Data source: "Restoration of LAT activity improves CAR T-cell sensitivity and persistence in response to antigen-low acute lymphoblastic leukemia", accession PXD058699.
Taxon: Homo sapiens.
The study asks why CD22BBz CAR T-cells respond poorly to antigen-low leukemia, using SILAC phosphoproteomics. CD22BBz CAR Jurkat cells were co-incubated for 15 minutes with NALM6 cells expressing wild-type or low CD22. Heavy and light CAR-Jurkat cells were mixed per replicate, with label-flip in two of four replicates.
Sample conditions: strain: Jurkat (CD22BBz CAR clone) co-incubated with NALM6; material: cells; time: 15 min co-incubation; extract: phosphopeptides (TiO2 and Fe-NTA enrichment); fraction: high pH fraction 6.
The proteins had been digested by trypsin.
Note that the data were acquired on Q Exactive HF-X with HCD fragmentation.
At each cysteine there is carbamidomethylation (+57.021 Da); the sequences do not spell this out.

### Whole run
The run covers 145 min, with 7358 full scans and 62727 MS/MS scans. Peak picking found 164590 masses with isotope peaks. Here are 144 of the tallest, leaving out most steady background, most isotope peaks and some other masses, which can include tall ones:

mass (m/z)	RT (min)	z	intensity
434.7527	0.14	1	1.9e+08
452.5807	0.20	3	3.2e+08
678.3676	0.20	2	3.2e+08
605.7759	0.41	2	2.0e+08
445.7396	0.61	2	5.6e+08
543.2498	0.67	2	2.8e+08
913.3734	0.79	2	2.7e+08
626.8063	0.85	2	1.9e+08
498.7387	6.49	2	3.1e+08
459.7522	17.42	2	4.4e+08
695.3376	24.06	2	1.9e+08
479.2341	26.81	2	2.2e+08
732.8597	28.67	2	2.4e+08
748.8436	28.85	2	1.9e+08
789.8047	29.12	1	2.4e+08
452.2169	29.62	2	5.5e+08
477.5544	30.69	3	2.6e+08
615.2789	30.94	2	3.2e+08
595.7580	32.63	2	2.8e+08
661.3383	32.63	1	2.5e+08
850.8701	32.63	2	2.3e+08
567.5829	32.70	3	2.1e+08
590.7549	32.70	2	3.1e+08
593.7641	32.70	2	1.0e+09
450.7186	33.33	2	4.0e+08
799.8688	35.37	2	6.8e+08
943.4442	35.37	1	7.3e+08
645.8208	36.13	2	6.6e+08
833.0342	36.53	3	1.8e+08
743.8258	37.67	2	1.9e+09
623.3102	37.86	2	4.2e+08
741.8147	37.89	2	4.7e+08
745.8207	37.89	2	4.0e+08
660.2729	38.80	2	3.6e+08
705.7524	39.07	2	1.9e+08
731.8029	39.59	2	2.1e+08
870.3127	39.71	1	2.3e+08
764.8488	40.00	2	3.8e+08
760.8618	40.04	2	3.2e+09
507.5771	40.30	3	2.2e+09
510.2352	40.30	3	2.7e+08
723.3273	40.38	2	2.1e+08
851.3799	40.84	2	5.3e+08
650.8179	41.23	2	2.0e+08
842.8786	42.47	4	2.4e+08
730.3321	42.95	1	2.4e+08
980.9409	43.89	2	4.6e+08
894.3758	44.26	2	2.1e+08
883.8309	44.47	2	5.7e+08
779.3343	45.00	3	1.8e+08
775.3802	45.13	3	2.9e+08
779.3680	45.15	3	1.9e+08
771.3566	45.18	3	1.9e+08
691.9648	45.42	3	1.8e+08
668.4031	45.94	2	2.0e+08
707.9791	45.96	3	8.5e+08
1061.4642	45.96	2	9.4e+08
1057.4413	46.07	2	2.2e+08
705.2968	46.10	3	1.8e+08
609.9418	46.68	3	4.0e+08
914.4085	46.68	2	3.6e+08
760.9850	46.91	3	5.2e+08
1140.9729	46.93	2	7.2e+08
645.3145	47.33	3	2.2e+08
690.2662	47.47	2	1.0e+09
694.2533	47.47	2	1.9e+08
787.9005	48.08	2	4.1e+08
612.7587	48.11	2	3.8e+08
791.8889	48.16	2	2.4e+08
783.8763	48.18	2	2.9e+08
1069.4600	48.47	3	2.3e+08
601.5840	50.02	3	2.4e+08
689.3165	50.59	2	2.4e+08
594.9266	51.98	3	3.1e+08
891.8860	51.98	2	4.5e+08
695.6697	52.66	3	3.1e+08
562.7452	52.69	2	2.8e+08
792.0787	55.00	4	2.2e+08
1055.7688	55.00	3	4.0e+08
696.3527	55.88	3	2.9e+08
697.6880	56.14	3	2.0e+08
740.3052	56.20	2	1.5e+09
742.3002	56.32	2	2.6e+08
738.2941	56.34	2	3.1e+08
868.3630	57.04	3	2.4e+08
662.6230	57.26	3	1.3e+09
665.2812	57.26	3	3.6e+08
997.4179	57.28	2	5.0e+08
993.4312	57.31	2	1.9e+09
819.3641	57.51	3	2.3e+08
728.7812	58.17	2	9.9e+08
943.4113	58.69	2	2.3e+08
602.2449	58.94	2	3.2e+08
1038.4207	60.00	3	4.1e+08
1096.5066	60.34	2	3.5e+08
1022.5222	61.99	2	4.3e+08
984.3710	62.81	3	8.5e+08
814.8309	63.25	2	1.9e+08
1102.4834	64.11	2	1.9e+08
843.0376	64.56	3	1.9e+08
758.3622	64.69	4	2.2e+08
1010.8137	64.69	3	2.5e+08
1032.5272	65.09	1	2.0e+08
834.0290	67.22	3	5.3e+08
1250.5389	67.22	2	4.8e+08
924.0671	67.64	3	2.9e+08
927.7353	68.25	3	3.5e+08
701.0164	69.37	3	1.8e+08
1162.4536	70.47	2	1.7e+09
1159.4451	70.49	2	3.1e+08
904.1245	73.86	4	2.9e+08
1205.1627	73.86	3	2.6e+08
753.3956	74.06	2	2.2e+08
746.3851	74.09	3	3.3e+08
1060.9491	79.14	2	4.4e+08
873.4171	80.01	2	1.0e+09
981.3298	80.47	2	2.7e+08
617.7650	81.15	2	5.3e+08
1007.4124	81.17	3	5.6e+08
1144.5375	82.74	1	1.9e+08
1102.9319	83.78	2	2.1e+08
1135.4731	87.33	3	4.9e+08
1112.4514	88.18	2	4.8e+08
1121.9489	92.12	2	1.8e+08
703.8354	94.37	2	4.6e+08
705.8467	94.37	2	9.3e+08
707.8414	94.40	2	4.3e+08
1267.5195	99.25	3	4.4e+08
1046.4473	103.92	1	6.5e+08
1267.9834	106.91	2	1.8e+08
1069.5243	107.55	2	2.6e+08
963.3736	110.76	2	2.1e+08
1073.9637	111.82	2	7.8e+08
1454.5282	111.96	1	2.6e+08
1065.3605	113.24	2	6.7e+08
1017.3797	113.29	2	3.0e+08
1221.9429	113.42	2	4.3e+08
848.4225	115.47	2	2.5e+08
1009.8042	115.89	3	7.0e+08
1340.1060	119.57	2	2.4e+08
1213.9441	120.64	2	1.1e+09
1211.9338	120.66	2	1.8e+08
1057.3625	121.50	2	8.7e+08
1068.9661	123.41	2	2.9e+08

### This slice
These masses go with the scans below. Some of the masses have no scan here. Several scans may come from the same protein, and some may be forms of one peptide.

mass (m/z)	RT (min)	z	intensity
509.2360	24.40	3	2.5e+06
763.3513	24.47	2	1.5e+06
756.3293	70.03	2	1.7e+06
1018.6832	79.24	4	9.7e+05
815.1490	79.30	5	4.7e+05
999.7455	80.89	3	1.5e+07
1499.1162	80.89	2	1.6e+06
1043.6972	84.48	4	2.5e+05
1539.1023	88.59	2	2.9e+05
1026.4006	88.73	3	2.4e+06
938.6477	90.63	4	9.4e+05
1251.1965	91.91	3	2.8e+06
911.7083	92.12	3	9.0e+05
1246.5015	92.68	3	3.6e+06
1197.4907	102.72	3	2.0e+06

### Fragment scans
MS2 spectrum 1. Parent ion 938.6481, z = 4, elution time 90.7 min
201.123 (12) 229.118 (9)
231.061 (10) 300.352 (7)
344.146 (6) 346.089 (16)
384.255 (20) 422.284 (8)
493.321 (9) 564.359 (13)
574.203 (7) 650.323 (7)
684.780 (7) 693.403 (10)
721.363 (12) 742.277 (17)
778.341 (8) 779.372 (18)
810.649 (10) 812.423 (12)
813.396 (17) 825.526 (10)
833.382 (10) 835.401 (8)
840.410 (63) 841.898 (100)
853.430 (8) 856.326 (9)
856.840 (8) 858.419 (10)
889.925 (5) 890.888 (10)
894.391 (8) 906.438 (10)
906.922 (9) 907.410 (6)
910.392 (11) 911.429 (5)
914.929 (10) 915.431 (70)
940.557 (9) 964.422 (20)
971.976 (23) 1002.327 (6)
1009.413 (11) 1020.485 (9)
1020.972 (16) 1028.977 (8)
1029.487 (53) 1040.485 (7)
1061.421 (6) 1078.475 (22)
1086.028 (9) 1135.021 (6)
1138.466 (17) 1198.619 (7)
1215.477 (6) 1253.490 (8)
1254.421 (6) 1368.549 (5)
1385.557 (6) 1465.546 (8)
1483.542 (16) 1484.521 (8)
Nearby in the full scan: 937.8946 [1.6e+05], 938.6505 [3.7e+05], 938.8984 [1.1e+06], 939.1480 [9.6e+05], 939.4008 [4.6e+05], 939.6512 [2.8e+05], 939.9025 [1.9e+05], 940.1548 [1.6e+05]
Assignment: K[Label:2H(4)]PAT[Phospho]PAEDDEDDDIDLFGS[Phospho]DNEEEDK[Label:2H(4)]EAAQLR[Label:13C(6)]
Confidence: 99%
Lower-ranked matches: none found
Source protein: Elongation factor 1-delta (EEF1D, P29692)
Matched peaks: y3 (422.284), y4 (493.321), y5 (564.359), y6 (693.403), y7 (825.526), y8 (940.557), y10 (1198.619), y12^2+ (721.363), y15^2+ (890.888), y16^2+ (964.422), y17^2+ (1020.972), y18^2+ (1078.475), y19^2+ (1135.021), b6 (650.323), b7 (779.372), b8 (894.391), b9 (1009.413), b10 (1138.466), b11 (1253.490), b13 (1483.542), b13^2+ (742.277), b15^2+ (856.326), y14-H3PO4^2+ (813.396), y15-H3PO4^2+ (841.898), y16-H3PO4^2+ (915.431), y17-H3PO4^2+ (971.976), y18-H3PO4^2+ (1029.487), y19-H3PO4^2+ (1086.028), b4-H3PO4 (384.255), b9-H3PO4 (911.429), b10-H3PO4 (1040.485), b13-H3PO4 (1385.557), b13-H2O (1465.546), int(DI-CO) (201.123), int(DI) (229.118), int(DD) (231.061), int(DDI) (344.146), int(DDD) (346.089)

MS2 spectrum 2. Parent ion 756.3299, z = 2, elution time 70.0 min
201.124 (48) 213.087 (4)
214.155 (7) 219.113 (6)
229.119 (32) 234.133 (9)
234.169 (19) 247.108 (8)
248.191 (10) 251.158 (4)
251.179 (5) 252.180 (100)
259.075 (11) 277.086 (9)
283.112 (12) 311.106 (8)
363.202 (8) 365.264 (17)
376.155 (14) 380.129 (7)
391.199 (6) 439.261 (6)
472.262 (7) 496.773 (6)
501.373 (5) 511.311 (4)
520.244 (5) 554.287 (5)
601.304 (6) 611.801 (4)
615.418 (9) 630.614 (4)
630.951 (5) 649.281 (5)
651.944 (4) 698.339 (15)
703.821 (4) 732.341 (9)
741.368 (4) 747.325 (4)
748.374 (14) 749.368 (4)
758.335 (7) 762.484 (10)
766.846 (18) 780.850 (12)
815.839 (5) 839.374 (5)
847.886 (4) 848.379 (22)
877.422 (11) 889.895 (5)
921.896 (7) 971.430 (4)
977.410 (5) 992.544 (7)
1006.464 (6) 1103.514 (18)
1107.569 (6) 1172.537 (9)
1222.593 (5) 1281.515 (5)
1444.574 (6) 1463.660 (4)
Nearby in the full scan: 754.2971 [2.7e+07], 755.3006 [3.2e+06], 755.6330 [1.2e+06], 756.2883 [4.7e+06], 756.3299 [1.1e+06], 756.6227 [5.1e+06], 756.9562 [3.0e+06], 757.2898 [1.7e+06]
Assignment: QIS[Phospho]PEEFEYQR[Label:13C(6)]
Confidence: 90%
Lower-ranked matches: none found
Source protein: DEP domain-containing protein 1B (DEPDC1B, Q8WUY9)
Matched peaks: y3 (472.262), y4 (601.304), y5 (748.374), y6 (877.422), y7 (1006.464), y8 (1103.514), y9-H3PO4 (1172.537), a2 (214.155), p-H2O^2+ (747.325)

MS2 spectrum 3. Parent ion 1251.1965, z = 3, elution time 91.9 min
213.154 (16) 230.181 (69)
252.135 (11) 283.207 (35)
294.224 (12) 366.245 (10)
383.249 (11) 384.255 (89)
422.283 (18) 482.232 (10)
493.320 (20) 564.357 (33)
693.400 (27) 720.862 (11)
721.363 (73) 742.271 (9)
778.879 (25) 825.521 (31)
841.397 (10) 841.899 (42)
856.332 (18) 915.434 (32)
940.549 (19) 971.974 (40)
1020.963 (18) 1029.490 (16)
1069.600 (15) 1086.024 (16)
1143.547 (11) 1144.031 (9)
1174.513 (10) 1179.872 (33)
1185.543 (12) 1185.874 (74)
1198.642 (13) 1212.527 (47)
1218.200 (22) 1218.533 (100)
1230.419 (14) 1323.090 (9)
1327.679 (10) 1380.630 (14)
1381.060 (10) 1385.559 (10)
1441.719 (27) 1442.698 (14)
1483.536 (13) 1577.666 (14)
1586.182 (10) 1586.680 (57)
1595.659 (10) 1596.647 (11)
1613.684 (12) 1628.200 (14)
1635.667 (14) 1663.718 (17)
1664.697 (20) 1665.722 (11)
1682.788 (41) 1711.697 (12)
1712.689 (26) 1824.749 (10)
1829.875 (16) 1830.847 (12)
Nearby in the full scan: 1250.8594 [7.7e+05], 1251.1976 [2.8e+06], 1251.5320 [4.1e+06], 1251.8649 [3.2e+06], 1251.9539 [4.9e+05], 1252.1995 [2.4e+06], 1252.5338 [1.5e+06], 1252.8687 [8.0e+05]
Same neutral mass as scan 1, in a different charge state. Shared peaks include that scan's y4, y5, y6, y7, y8, y10, y12^2+ and y17^2+.
Assignment: K[Label:2H(4)]PAT[Phospho]PAEDDEDDDIDLFGS[Phospho]DNEEEDK[Label:2H(4)]EAAQLR[Label:13C(6)]
Confidence: 98%
Lower-ranked matches: none found
Source protein: Elongation factor 1-delta (EEF1D, P29692)
Matched peaks: y2 (294.224), y3 (422.283), y4 (493.320), y5 (564.357), y6 (693.400), y7 (825.521), y8 (940.549), y9 (1069.600), y10 (1198.642), y11 (1327.679), y12 (1441.719), y12^2+ (721.363), y13^2+ (778.879), y17^2+ (1020.963), y28^2+ (1635.667), b2 (230.181), b4 (482.232), b13 (1483.536), b13^2+ (742.271), b15^2+ (856.332), b16 (1824.749), y15-H3PO4 (1682.788), y15-H3PO4^2+ (841.899), y16-H3PO4 (1829.875), y16-H3PO4^2+ (915.434), y17-H3PO4^2+ (971.974), y18-H3PO4^2+ (1029.490), y19-H3PO4^2+ (1086.024), y20-H3PO4^2+ (1143.547), y23-H3PO4^2+ (1323.090), y28-H3PO4^2+ (1586.680), b2-NH3 (213.154), b3-H2O (283.207), b4-H3PO4 (384.255), b13-H3PO4 (1385.559), b15-H3PO4 (1613.684), p-H3PO4^3+ (1218.533)

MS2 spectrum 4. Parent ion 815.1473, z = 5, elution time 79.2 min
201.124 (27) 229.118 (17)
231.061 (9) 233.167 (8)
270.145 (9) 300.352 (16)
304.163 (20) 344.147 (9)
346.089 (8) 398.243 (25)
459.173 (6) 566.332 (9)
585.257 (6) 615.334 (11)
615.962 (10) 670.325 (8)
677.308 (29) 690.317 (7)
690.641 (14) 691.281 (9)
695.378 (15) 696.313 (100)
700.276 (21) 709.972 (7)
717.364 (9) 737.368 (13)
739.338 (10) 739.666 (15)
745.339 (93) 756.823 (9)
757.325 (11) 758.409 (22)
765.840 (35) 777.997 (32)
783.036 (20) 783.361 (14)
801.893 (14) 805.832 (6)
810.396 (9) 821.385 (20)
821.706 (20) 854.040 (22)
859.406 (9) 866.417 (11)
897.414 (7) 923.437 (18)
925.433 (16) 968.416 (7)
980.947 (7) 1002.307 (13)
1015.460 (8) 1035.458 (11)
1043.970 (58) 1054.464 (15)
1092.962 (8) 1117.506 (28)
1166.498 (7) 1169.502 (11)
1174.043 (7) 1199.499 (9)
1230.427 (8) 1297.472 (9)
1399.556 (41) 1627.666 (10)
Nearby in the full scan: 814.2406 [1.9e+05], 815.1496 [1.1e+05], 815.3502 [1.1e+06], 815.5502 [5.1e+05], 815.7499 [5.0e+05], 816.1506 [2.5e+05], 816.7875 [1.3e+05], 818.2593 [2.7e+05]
Assignment: KPATPAEDDEDDDIDLFGS[Phospho]DNEEEDKEAAQLREER
Confidence: 99%
Lower-ranked matches: none found
Source protein: Elongation factor 1-delta (EEF1D, P29692)
Matched peaks: y2 (304.163), y10^2+ (615.334), y12^2+ (737.368), y13^2+ (801.893), y14^2+ (866.417), y15^2+ (923.437), y15^3+ (615.962), y16^2+ (980.947), y17^3+ (709.972), y18^2+ (1092.962), y19^2+ (1166.498), y19^3+ (777.997), y21^3+ (854.040), y24^3+ (968.416), b4 (398.243), b6 (566.332), b7 (695.378), b8 (810.396), b9 (925.433), b10 (1054.464), b11 (1169.502), b11^2+ (585.257), b13 (1399.556), b13^2+ (700.276), b14^2+ (756.823), b15 (1627.666), y17-H3PO4^2+ (1015.460), y18-H3PO4^2+ (1043.970), y19-H3PO4^2+ (1117.506), y20-H3PO4^2+ (1174.043), b13-H2O^2+ (691.281), b15-NH3^2+ (805.832), int(DI-CO) (201.124), int(DI) (229.118), int(DD) (231.061), int(PAT) (270.145), int(DDI) (344.147), int(DDD) (346.089), int(DDDI) (459.173), b14^2+ isotope (757.325)

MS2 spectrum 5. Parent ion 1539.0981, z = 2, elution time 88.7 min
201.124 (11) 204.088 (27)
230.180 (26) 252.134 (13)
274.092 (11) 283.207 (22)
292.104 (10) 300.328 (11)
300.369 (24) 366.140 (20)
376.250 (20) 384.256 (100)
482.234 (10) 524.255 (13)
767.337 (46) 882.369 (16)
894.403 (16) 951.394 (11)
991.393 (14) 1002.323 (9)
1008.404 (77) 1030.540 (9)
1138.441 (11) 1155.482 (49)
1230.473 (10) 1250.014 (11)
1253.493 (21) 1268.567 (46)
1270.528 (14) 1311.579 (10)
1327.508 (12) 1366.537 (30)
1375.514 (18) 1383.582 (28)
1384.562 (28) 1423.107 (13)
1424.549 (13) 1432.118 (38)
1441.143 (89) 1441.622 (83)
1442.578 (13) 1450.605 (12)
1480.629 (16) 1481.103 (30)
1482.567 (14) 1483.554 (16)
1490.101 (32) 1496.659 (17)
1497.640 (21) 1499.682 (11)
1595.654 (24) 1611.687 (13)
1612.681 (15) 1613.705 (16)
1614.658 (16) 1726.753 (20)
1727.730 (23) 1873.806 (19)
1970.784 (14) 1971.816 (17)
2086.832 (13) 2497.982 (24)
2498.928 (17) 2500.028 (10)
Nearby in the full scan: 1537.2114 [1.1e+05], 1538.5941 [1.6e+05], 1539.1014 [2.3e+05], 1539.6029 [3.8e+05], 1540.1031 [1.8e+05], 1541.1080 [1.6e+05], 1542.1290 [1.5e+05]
Compared with scan 1, the neutral mass is about 674.38 Da lighter. Shared peaks include scan 1's b8, b10, b11 and b13.
Assignment: K[Label:2H(4)]PAT[Phospho]PAEDDEDDDIDLFGS[Phospho]DNEEEDK[Label:2H(4)]
Confidence: 99%
Lower-ranked matches: none found
Source protein: Elongation factor 1-delta (EEF1D, P29692)
Matched peaks: y4 (524.255), y6 (767.337), y7 (882.369), y11 (1366.537), y21 (2498.928), b2 (230.180), b4 (482.234), b8 (894.403), b10 (1138.441), b11 (1253.493), b13 (1483.554), b17 (1971.816), y8-H3PO4 (951.394), y9-H3PO4 (1008.404), y10-H3PO4 (1155.482), y11-H3PO4 (1268.567), y12-H3PO4 (1383.582), y13-H3PO4 (1496.659), y14-H3PO4 (1611.687), y17-H3PO4 (1970.784), y22-H3PO4 (2497.982), y24-H3PO4^2+ (1375.514), b3-H2O (283.207), b4-H3PO4 (384.256), b9-H2O (991.393), b12-H3PO4 (1270.528), b15-H3PO4 (1613.705), b16-H3PO4 (1726.753), b17-H3PO4 (1873.806), p-H3PO4^2+ (1490.101), y14-H3PO4 isotope (1612.681)

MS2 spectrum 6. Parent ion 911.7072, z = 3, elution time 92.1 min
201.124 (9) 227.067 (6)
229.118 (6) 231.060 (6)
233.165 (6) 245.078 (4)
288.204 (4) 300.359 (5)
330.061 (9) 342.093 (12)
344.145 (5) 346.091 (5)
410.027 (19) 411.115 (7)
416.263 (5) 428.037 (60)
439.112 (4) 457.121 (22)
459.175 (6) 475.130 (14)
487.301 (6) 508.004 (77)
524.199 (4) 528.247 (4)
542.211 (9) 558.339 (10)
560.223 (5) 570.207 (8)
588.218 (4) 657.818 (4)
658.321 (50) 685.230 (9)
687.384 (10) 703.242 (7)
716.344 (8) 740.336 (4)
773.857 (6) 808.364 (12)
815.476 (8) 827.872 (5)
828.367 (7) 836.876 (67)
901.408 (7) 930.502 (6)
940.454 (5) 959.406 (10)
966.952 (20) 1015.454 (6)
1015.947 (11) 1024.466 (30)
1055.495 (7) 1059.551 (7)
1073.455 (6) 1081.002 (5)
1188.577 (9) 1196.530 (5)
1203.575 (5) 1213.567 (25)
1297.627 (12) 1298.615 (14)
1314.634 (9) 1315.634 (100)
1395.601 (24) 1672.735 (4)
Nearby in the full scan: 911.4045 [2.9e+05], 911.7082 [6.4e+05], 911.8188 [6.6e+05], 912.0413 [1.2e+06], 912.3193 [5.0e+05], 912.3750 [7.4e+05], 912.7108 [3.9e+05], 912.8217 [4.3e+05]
Assignment: EDDDIDLFGS[Phospho]DNEEEDKEAAQLR
Confidence: 99%
Lower-ranked matches: none found
Source protein: Elongation factor 1-delta (EEF1D, P29692)
Matched peaks: y2 (288.204), y3 (416.263), y4 (487.301), y5 (558.339), y6 (687.384), y7 (815.476), y8 (930.502), y9 (1059.551), y10 (1188.577), y12^2+ (716.344), y13^2+ (773.857), y16^2+ (959.406), y17^2+ (1015.947), y18^2+ (1073.455), b2 (245.078), b4 (475.130), b5 (588.218), b6 (703.242), y14-H3PO4^2+ (808.364), y15-H3PO4 (1672.735), y15-H3PO4^2+ (836.876), y17-H3PO4^2+ (966.952), y18-H3PO4^2+ (1024.466), y19-H3PO4^2+ (1081.002), b2-H2O (227.067), b3-H2O (342.093), b4-H2O (457.121), b5-H2O (570.207), b6-H2O (685.230), a5 (560.223), int(DDI) (344.145), int(DDD) (346.091), int(DDDI) (459.175)

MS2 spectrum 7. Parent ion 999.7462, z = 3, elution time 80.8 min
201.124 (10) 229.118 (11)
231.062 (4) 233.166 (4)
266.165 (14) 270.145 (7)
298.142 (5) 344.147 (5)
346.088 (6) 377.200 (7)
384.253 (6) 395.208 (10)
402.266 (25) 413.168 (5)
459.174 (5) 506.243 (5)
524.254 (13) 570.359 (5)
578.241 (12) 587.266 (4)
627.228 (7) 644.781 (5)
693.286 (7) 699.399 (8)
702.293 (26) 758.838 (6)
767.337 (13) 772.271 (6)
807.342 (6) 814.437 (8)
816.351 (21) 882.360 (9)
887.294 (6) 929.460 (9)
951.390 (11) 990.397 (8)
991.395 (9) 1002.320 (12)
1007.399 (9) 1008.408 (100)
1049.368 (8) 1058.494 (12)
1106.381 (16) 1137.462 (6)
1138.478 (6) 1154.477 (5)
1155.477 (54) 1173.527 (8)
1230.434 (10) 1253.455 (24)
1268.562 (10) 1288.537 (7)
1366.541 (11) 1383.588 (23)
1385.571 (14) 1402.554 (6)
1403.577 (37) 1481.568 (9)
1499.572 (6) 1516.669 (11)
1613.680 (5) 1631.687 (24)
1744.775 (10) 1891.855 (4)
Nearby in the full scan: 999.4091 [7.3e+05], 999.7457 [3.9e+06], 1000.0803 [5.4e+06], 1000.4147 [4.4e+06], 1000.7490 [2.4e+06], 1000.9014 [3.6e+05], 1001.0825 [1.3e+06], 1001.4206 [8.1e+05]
Against scan 5, the neutral mass is about 79.96 Da lighter. The peaks in common include that scan's y4, y6, y7 and y11. Shifted by that mass: scan 5's b4 to 402.266, b8 to 814.437, b10 to 1058.494, b11 to 1173.527, b13 to 1403.577.
Assignment: K[Label:2H(4)]PATPAEDDEDDDIDLFGS[Phospho]DNEEEDK[Label:2H(4)]
Confidence: 99%
Lower-ranked matches: none found
Source protein: Elongation factor 1-delta (EEF1D, P29692)
Matched peaks: y2 (266.165), y3 (395.208), y4 (524.254), y6 (767.337), y7 (882.360), y8 (1049.368), y9 (1106.381), y10 (1253.455), y10^2+ (627.228), y11 (1366.541), y12 (1481.568), b4 (402.266), b6 (570.359), b7 (699.399), b8 (814.437), b9 (929.460), b10 (1058.494), b11 (1173.527), b11^2+ (587.266), b12 (1288.537), b12^2+ (644.781), b13 (1403.577), b13^2+ (702.293), b14 (1516.669), b14^2+ (758.838), b15 (1631.687), b15^2+ (816.351), b16 (1744.775), b17 (1891.855), y3-H2O (377.200), y4-H2O (506.243), y8-H3PO4 (951.390), y9-H3PO4 (1008.408), y10-H3PO4 (1155.477), y10-H3PO4^2+ (578.241), y11-H3PO4 (1268.562), y12-H3PO4 (1383.588), b4-H2O (384.253), b13-H2O (1385.571), b13-H2O^2+ (693.286), b15-H2O (1613.680), b15-H2O^2+ (807.342), int(DI-CO) (201.124), int(DI) (229.118), int(DD) (231.062), int(PAT) (270.145), int(PAE) (298.142), int(DDI) (344.147), int(DDD) (346.088), int(PAED) (413.168), int(DDDI) (459.174)

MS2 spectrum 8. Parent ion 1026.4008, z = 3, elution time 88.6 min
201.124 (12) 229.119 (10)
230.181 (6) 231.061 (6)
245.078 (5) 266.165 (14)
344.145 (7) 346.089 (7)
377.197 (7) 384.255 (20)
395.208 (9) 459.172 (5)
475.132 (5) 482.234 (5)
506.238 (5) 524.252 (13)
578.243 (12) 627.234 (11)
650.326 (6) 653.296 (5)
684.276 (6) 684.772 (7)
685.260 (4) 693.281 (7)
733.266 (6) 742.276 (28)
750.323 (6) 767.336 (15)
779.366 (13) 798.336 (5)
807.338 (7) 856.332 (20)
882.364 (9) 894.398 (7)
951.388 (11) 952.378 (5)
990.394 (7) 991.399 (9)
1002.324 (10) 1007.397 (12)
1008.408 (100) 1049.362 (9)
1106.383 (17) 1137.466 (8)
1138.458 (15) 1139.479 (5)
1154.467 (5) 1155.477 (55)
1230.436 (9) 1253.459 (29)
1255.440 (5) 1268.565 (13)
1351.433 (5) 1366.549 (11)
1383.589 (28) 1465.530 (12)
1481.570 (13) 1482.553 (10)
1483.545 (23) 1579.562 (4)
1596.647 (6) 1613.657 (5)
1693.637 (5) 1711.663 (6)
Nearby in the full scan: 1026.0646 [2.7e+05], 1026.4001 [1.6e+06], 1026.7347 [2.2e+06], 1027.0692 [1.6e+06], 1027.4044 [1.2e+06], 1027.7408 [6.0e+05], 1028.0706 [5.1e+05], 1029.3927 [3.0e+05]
Same neutral mass as scan 5, at another charge and at about the same time. Recurring here: that scan's b4, b8, b10, b13, y4, y6, y7 and y11.
Assignment: K[Label:2H(4)]PAT[Phospho]PAEDDEDDDIDLFGS[Phospho]DNEEEDK[Label:2H(4)]
Confidence: 99%
Lower-ranked matches: none found
Source protein: Elongation factor 1-delta (EEF1D, P29692)
Matched peaks: y2 (266.165), y3 (395.208), y4 (524.252), y5 (653.296), y6 (767.336), y7 (882.364), y8 (1049.362), y9 (1106.383), y10 (1253.459), y10^2+ (627.234), y11 (1366.549), y12 (1481.570), b2 (230.181), b4 (482.234), b6 (650.326), b7 (779.366), b8 (894.398), b10 (1138.458), b12^2+ (684.772), b13 (1483.545), b13^2+ (742.276), b14 (1596.647), b15 (1711.663), b15^2+ (856.332), y3-H2O (377.197), y4-H2O (506.238), y8-H3PO4 (951.388), y9-H3PO4 (1008.408), y10-H3PO4 (1155.477), y10-H3PO4^2+ (578.243), y11-H3PO4 (1268.565), y12-H3PO4 (1383.589), b4-H3PO4 (384.255), b9-H2O (991.399), b13-H2O (1465.530), b13-H3PO4^2+ (693.281), b13-H2O^2+ (733.266), b15-H2O (1693.637), b15-H3PO4^2+ (807.338), int(DI-CO) (201.124), int(DI) (229.119), int(DD) (231.061), int(ED) (245.078), int(DDI) (344.145), int(DDD) (346.089), int(DDDI) (459.172), int(DDED) (475.132)

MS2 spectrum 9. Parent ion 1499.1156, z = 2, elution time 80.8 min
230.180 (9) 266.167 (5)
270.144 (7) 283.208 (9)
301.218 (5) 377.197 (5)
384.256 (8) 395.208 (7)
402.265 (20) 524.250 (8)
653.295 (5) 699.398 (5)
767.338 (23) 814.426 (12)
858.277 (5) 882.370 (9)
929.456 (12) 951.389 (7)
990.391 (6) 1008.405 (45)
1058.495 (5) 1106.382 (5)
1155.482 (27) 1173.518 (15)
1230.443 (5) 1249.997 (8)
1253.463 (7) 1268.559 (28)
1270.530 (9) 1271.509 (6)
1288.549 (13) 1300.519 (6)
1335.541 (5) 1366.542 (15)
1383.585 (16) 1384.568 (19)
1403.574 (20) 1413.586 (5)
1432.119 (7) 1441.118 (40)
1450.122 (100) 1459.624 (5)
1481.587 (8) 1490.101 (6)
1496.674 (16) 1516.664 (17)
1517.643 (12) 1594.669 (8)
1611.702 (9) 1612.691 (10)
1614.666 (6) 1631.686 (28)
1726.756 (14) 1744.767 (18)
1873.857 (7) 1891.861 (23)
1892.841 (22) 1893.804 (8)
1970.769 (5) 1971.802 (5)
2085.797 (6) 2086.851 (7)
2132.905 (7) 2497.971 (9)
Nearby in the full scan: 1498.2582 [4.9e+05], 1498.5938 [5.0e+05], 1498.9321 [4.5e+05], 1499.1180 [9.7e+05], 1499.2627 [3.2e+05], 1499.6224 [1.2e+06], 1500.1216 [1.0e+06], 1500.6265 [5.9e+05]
Same neutral mass as scan 7, at another charge and at about the same time. The peaks in common include that scan's y2, y3, y4, y6, y7, y9, y10 and y11.
Assignment: K[Label:2H(4)]PATPAEDDEDDDIDLFGS[Phospho]DNEEEDK[Label:2H(4)]
Confidence: 99%
Lower-ranked matches: none found
Source protein: Elongation factor 1-delta (EEF1D, P29692)
Matched peaks: y2 (266.167), y3 (395.208), y4 (524.250), y5 (653.295), y6 (767.338), y7 (882.370), y9 (1106.382), y10 (1253.463), y11 (1366.542), y13 (1594.669), b2 (230.180), b3 (301.218), b4 (402.265), b7 (699.398), b8 (814.426), b9 (929.456), b10 (1058.495), b11 (1173.518), b12 (1288.549), b13 (1403.574), b14 (1516.664), b15 (1631.686), b16 (1744.767), b17 (1891.861), y3-H2O (377.197), y8-H3PO4 (951.389), y9-H3PO4 (1008.405), y10-H3PO4 (1155.482), y11-H3PO4 (1268.559), y12-H3PO4 (1383.585), y13-H3PO4 (1496.674), y14-H3PO4 (1611.702), y18-H3PO4 (2085.797), y22-H3PO4 (2497.971), y24-H3PO4^2+ (1335.541), b3-H2O (283.208), b4-H2O (384.256), b12-H2O (1270.530), b12-NH3 (1271.509), b15-NH3 (1614.666), b16-H2O (1726.756), b20-H3PO4 (2132.905), p-H3PO4^2+ (1450.122), p-H2O^2+ (1490.101), int(PAT) (270.144)

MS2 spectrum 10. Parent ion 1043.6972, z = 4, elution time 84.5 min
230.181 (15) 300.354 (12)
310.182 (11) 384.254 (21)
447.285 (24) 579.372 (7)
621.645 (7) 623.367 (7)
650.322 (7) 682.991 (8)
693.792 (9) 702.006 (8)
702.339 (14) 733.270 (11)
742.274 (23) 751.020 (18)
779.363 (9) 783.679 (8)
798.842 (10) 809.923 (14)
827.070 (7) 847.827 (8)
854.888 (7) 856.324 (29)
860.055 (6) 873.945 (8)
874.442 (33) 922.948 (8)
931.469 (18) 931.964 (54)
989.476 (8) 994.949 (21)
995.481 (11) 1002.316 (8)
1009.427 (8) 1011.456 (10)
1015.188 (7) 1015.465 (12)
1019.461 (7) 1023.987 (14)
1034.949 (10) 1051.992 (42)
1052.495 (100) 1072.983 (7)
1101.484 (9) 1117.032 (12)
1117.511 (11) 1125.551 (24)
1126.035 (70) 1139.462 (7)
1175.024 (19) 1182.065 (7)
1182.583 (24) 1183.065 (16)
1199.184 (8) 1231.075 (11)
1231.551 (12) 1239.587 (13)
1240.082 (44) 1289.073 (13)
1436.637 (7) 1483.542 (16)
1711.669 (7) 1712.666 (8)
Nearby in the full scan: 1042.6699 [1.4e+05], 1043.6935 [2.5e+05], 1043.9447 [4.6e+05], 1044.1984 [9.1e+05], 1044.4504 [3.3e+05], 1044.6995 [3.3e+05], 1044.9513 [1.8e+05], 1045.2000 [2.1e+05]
Relative to scan 3, this peptide measures about 420.19 Da heavier. Recurring here: scan 3's b2, b13, b13^2+ and b15^2+. Shifted by that mass, divided by the ion's charge: scan 3's y12^2+ to 931.469 (y15^2+ here), y17^2+ to 1231.075 (y20^2+ here).
Assignment: K[Label:2H(4)]PAT[Phospho]PAEDDEDDDIDLFGS[Phospho]DNEEEDK[Label:2H(4)]EAAQLR[Label:13C(6)]EER[Label:13C(6)]
Confidence: 90%
Lower-ranked matches: none found
Source protein: Elongation factor 1-delta (EEF1D, P29692)
Matched peaks: y2 (310.182), y10^2+ (623.367), y13^2+ (809.923), y14^2+ (874.442), y15^2+ (931.469), y20^2+ (1231.075), b2 (230.181), b6 (650.322), b7 (779.363), b9 (1009.427), b13 (1483.542), b13^2+ (742.274), b15 (1711.669), b15^2+ (856.324), y15-NH3^2+ (922.948), y18-H3PO4^2+ (1051.992), y20-H3PO4^2+ (1182.065), y21-H3PO4^2+ (1239.587), b4-H3PO4 (384.254), b13-H2O^2+ (733.270), b15-NH3^2+ (847.827), y18-H3PO4^2+ isotope (1052.495), b15 isotope (1712.666)

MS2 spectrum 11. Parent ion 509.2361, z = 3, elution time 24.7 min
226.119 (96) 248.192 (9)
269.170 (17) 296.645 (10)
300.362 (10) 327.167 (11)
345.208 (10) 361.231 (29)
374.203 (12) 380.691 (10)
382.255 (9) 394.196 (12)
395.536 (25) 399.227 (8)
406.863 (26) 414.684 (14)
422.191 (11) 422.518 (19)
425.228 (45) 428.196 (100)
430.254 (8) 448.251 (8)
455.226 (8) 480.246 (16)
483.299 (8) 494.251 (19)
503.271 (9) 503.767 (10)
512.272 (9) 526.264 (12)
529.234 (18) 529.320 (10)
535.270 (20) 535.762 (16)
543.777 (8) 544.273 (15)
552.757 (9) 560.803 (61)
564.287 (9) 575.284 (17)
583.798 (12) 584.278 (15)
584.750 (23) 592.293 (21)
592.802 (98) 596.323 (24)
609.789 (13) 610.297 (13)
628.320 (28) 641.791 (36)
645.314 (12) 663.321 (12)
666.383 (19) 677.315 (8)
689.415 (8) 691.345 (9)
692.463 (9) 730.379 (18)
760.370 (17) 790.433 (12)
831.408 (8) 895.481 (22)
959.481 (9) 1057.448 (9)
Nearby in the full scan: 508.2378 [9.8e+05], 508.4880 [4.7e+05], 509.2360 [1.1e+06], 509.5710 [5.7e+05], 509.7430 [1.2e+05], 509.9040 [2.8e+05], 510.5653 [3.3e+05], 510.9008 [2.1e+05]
Assignment: ATAPQTQHVS[Phospho]PM[Oxidation]R[Label:13C(6)]
Confidence: 99%
Lower-ranked matches: none found
Source protein: Elongation factor 1-delta (EEF1D, P29692)
Matched peaks: y3 (425.228), y6^2+ (414.684), y8 (1057.448), y8^2+ (529.234), y10^2+ (641.791), y10^3+ (428.196), y11^2+ (677.315), y3-CH4SO (361.231), y4-H3PO4 (494.251), y6-H3PO4 (730.379), y8-H3PO4 (959.481), y8-H3PO4^2+ (480.246), y9-H3PO4^2+ (544.273), y9-NH3^2+ (584.750), y10-H3PO4^2+ (592.802), y10-CH4SO^2+ (609.789), y11-H3PO4^2+ (628.320), y11-CH4SO^2+ (645.314), b3-H2O (226.119), int(PQT) (327.167), int(PQTQ) (455.226)

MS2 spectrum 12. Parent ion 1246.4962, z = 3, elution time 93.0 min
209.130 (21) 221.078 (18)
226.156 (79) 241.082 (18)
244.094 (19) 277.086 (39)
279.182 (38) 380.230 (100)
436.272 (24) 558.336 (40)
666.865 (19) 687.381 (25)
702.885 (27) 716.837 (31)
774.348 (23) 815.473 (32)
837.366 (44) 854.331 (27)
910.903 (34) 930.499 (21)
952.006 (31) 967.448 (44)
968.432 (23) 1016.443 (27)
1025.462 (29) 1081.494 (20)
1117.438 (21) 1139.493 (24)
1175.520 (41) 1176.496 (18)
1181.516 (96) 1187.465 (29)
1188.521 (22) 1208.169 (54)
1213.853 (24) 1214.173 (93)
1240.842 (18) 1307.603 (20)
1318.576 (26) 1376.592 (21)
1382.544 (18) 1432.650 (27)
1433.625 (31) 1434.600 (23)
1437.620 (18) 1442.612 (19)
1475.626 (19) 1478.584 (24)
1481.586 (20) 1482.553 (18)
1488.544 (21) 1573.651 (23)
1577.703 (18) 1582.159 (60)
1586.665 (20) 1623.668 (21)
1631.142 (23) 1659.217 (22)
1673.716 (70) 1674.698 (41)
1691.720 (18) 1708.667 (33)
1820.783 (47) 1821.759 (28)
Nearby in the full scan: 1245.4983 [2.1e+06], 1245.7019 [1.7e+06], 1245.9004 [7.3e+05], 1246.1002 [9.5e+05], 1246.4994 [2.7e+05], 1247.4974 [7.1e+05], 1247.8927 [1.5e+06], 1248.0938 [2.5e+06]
Against scan 6, the neutral mass is about 1004.37 Da heavier. The peaks in common include scan 6's y5, y6, y7 and y8.
Assignment: KPAT[Phospho]PAEDDEDDDIDLFGS[Phospho]DNEEEDKEAAQLR
Confidence: 55%
Lower-ranked matches: none found
Source protein: Elongation factor 1-delta (EEF1D, P29692), if the peptide is right
Matched peaks: y5 (558.336), y6 (687.381), y7 (815.473), y8 (930.499), b2 (226.156), b2-NH3 (209.130), b3-H2O (279.182), b4-H3PO4 (380.230), p-H3PO4^3+ (1213.853), p-NH3^3+ (1240.842)

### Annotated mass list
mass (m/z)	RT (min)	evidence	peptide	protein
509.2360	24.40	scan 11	ATAPQTQHVS[Phospho]PM[Oxidation]R[Label:13C(6)]	EEF1D
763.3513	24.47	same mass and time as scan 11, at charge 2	ATAPQTQHVS[Phospho]PM[Oxidation]R[Label:13C(6)]	EEF1D
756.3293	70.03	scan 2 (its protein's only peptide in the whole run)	QIS[Phospho]PEEFEYQR[Label:13C(6)]	DEPDC1B (rests on one peptide)
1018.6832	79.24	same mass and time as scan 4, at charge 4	KPATPAEDDEDDDIDLFGS[Phospho]DNEEEDKEAAQLREER	EEF1D
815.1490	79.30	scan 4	KPATPAEDDEDDDIDLFGS[Phospho]DNEEEDKEAAQLREER	EEF1D
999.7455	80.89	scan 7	K[Label:2H(4)]PATPAEDDEDDDIDLFGS[Phospho]DNEEEDK[Label:2H(4)]	EEF1D
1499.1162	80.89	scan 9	K[Label:2H(4)]PATPAEDDEDDDIDLFGS[Phospho]DNEEEDK[Label:2H(4)]	EEF1D
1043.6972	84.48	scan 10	K[Label:2H(4)]PAT[Phospho]PAEDDEDDDIDLFGS[Phospho]DNEEEDK[Label:2H(4)]EAAQLR[Label:13C(6)]EER[Label:13C(6)]	EEF1D
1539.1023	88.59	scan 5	K[Label:2H(4)]PAT[Phospho]PAEDDEDDDIDLFGS[Phospho]DNEEEDK[Label:2H(4)]	EEF1D
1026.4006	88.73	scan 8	K[Label:2H(4)]PAT[Phospho]PAEDDEDDDIDLFGS[Phospho]DNEEEDK[Label:2H(4)]	EEF1D
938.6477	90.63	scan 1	K[Label:2H(4)]PAT[Phospho]PAEDDEDDDIDLFGS[Phospho]DNEEEDK[Label:2H(4)]EAAQLR[Label:13C(6)]	EEF1D
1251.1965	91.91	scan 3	K[Label:2H(4)]PAT[Phospho]PAEDDEDDDIDLFGS[Phospho]DNEEEDK[Label:2H(4)]EAAQLR[Label:13C(6)]	EEF1D
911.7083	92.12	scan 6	EDDDIDLFGS[Phospho]DNEEEDKEAAQLR	EEF1D
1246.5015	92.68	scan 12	KPAT[Phospho]PAEDDEDDDIDLFGS[Phospho]DNEEEDKEAAQLR (uncertain)	EEF1D, if the peptide is right
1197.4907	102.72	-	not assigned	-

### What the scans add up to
- Scans 1, 3, 4, 5, 6, 7, 8, 9, 10 and 11: 5 peptides of Elongation factor 1-delta (EEF1D, P29692). These scans cover residues 124-136 and 144-178 of its 281 residues. Scan 12 may belong here too.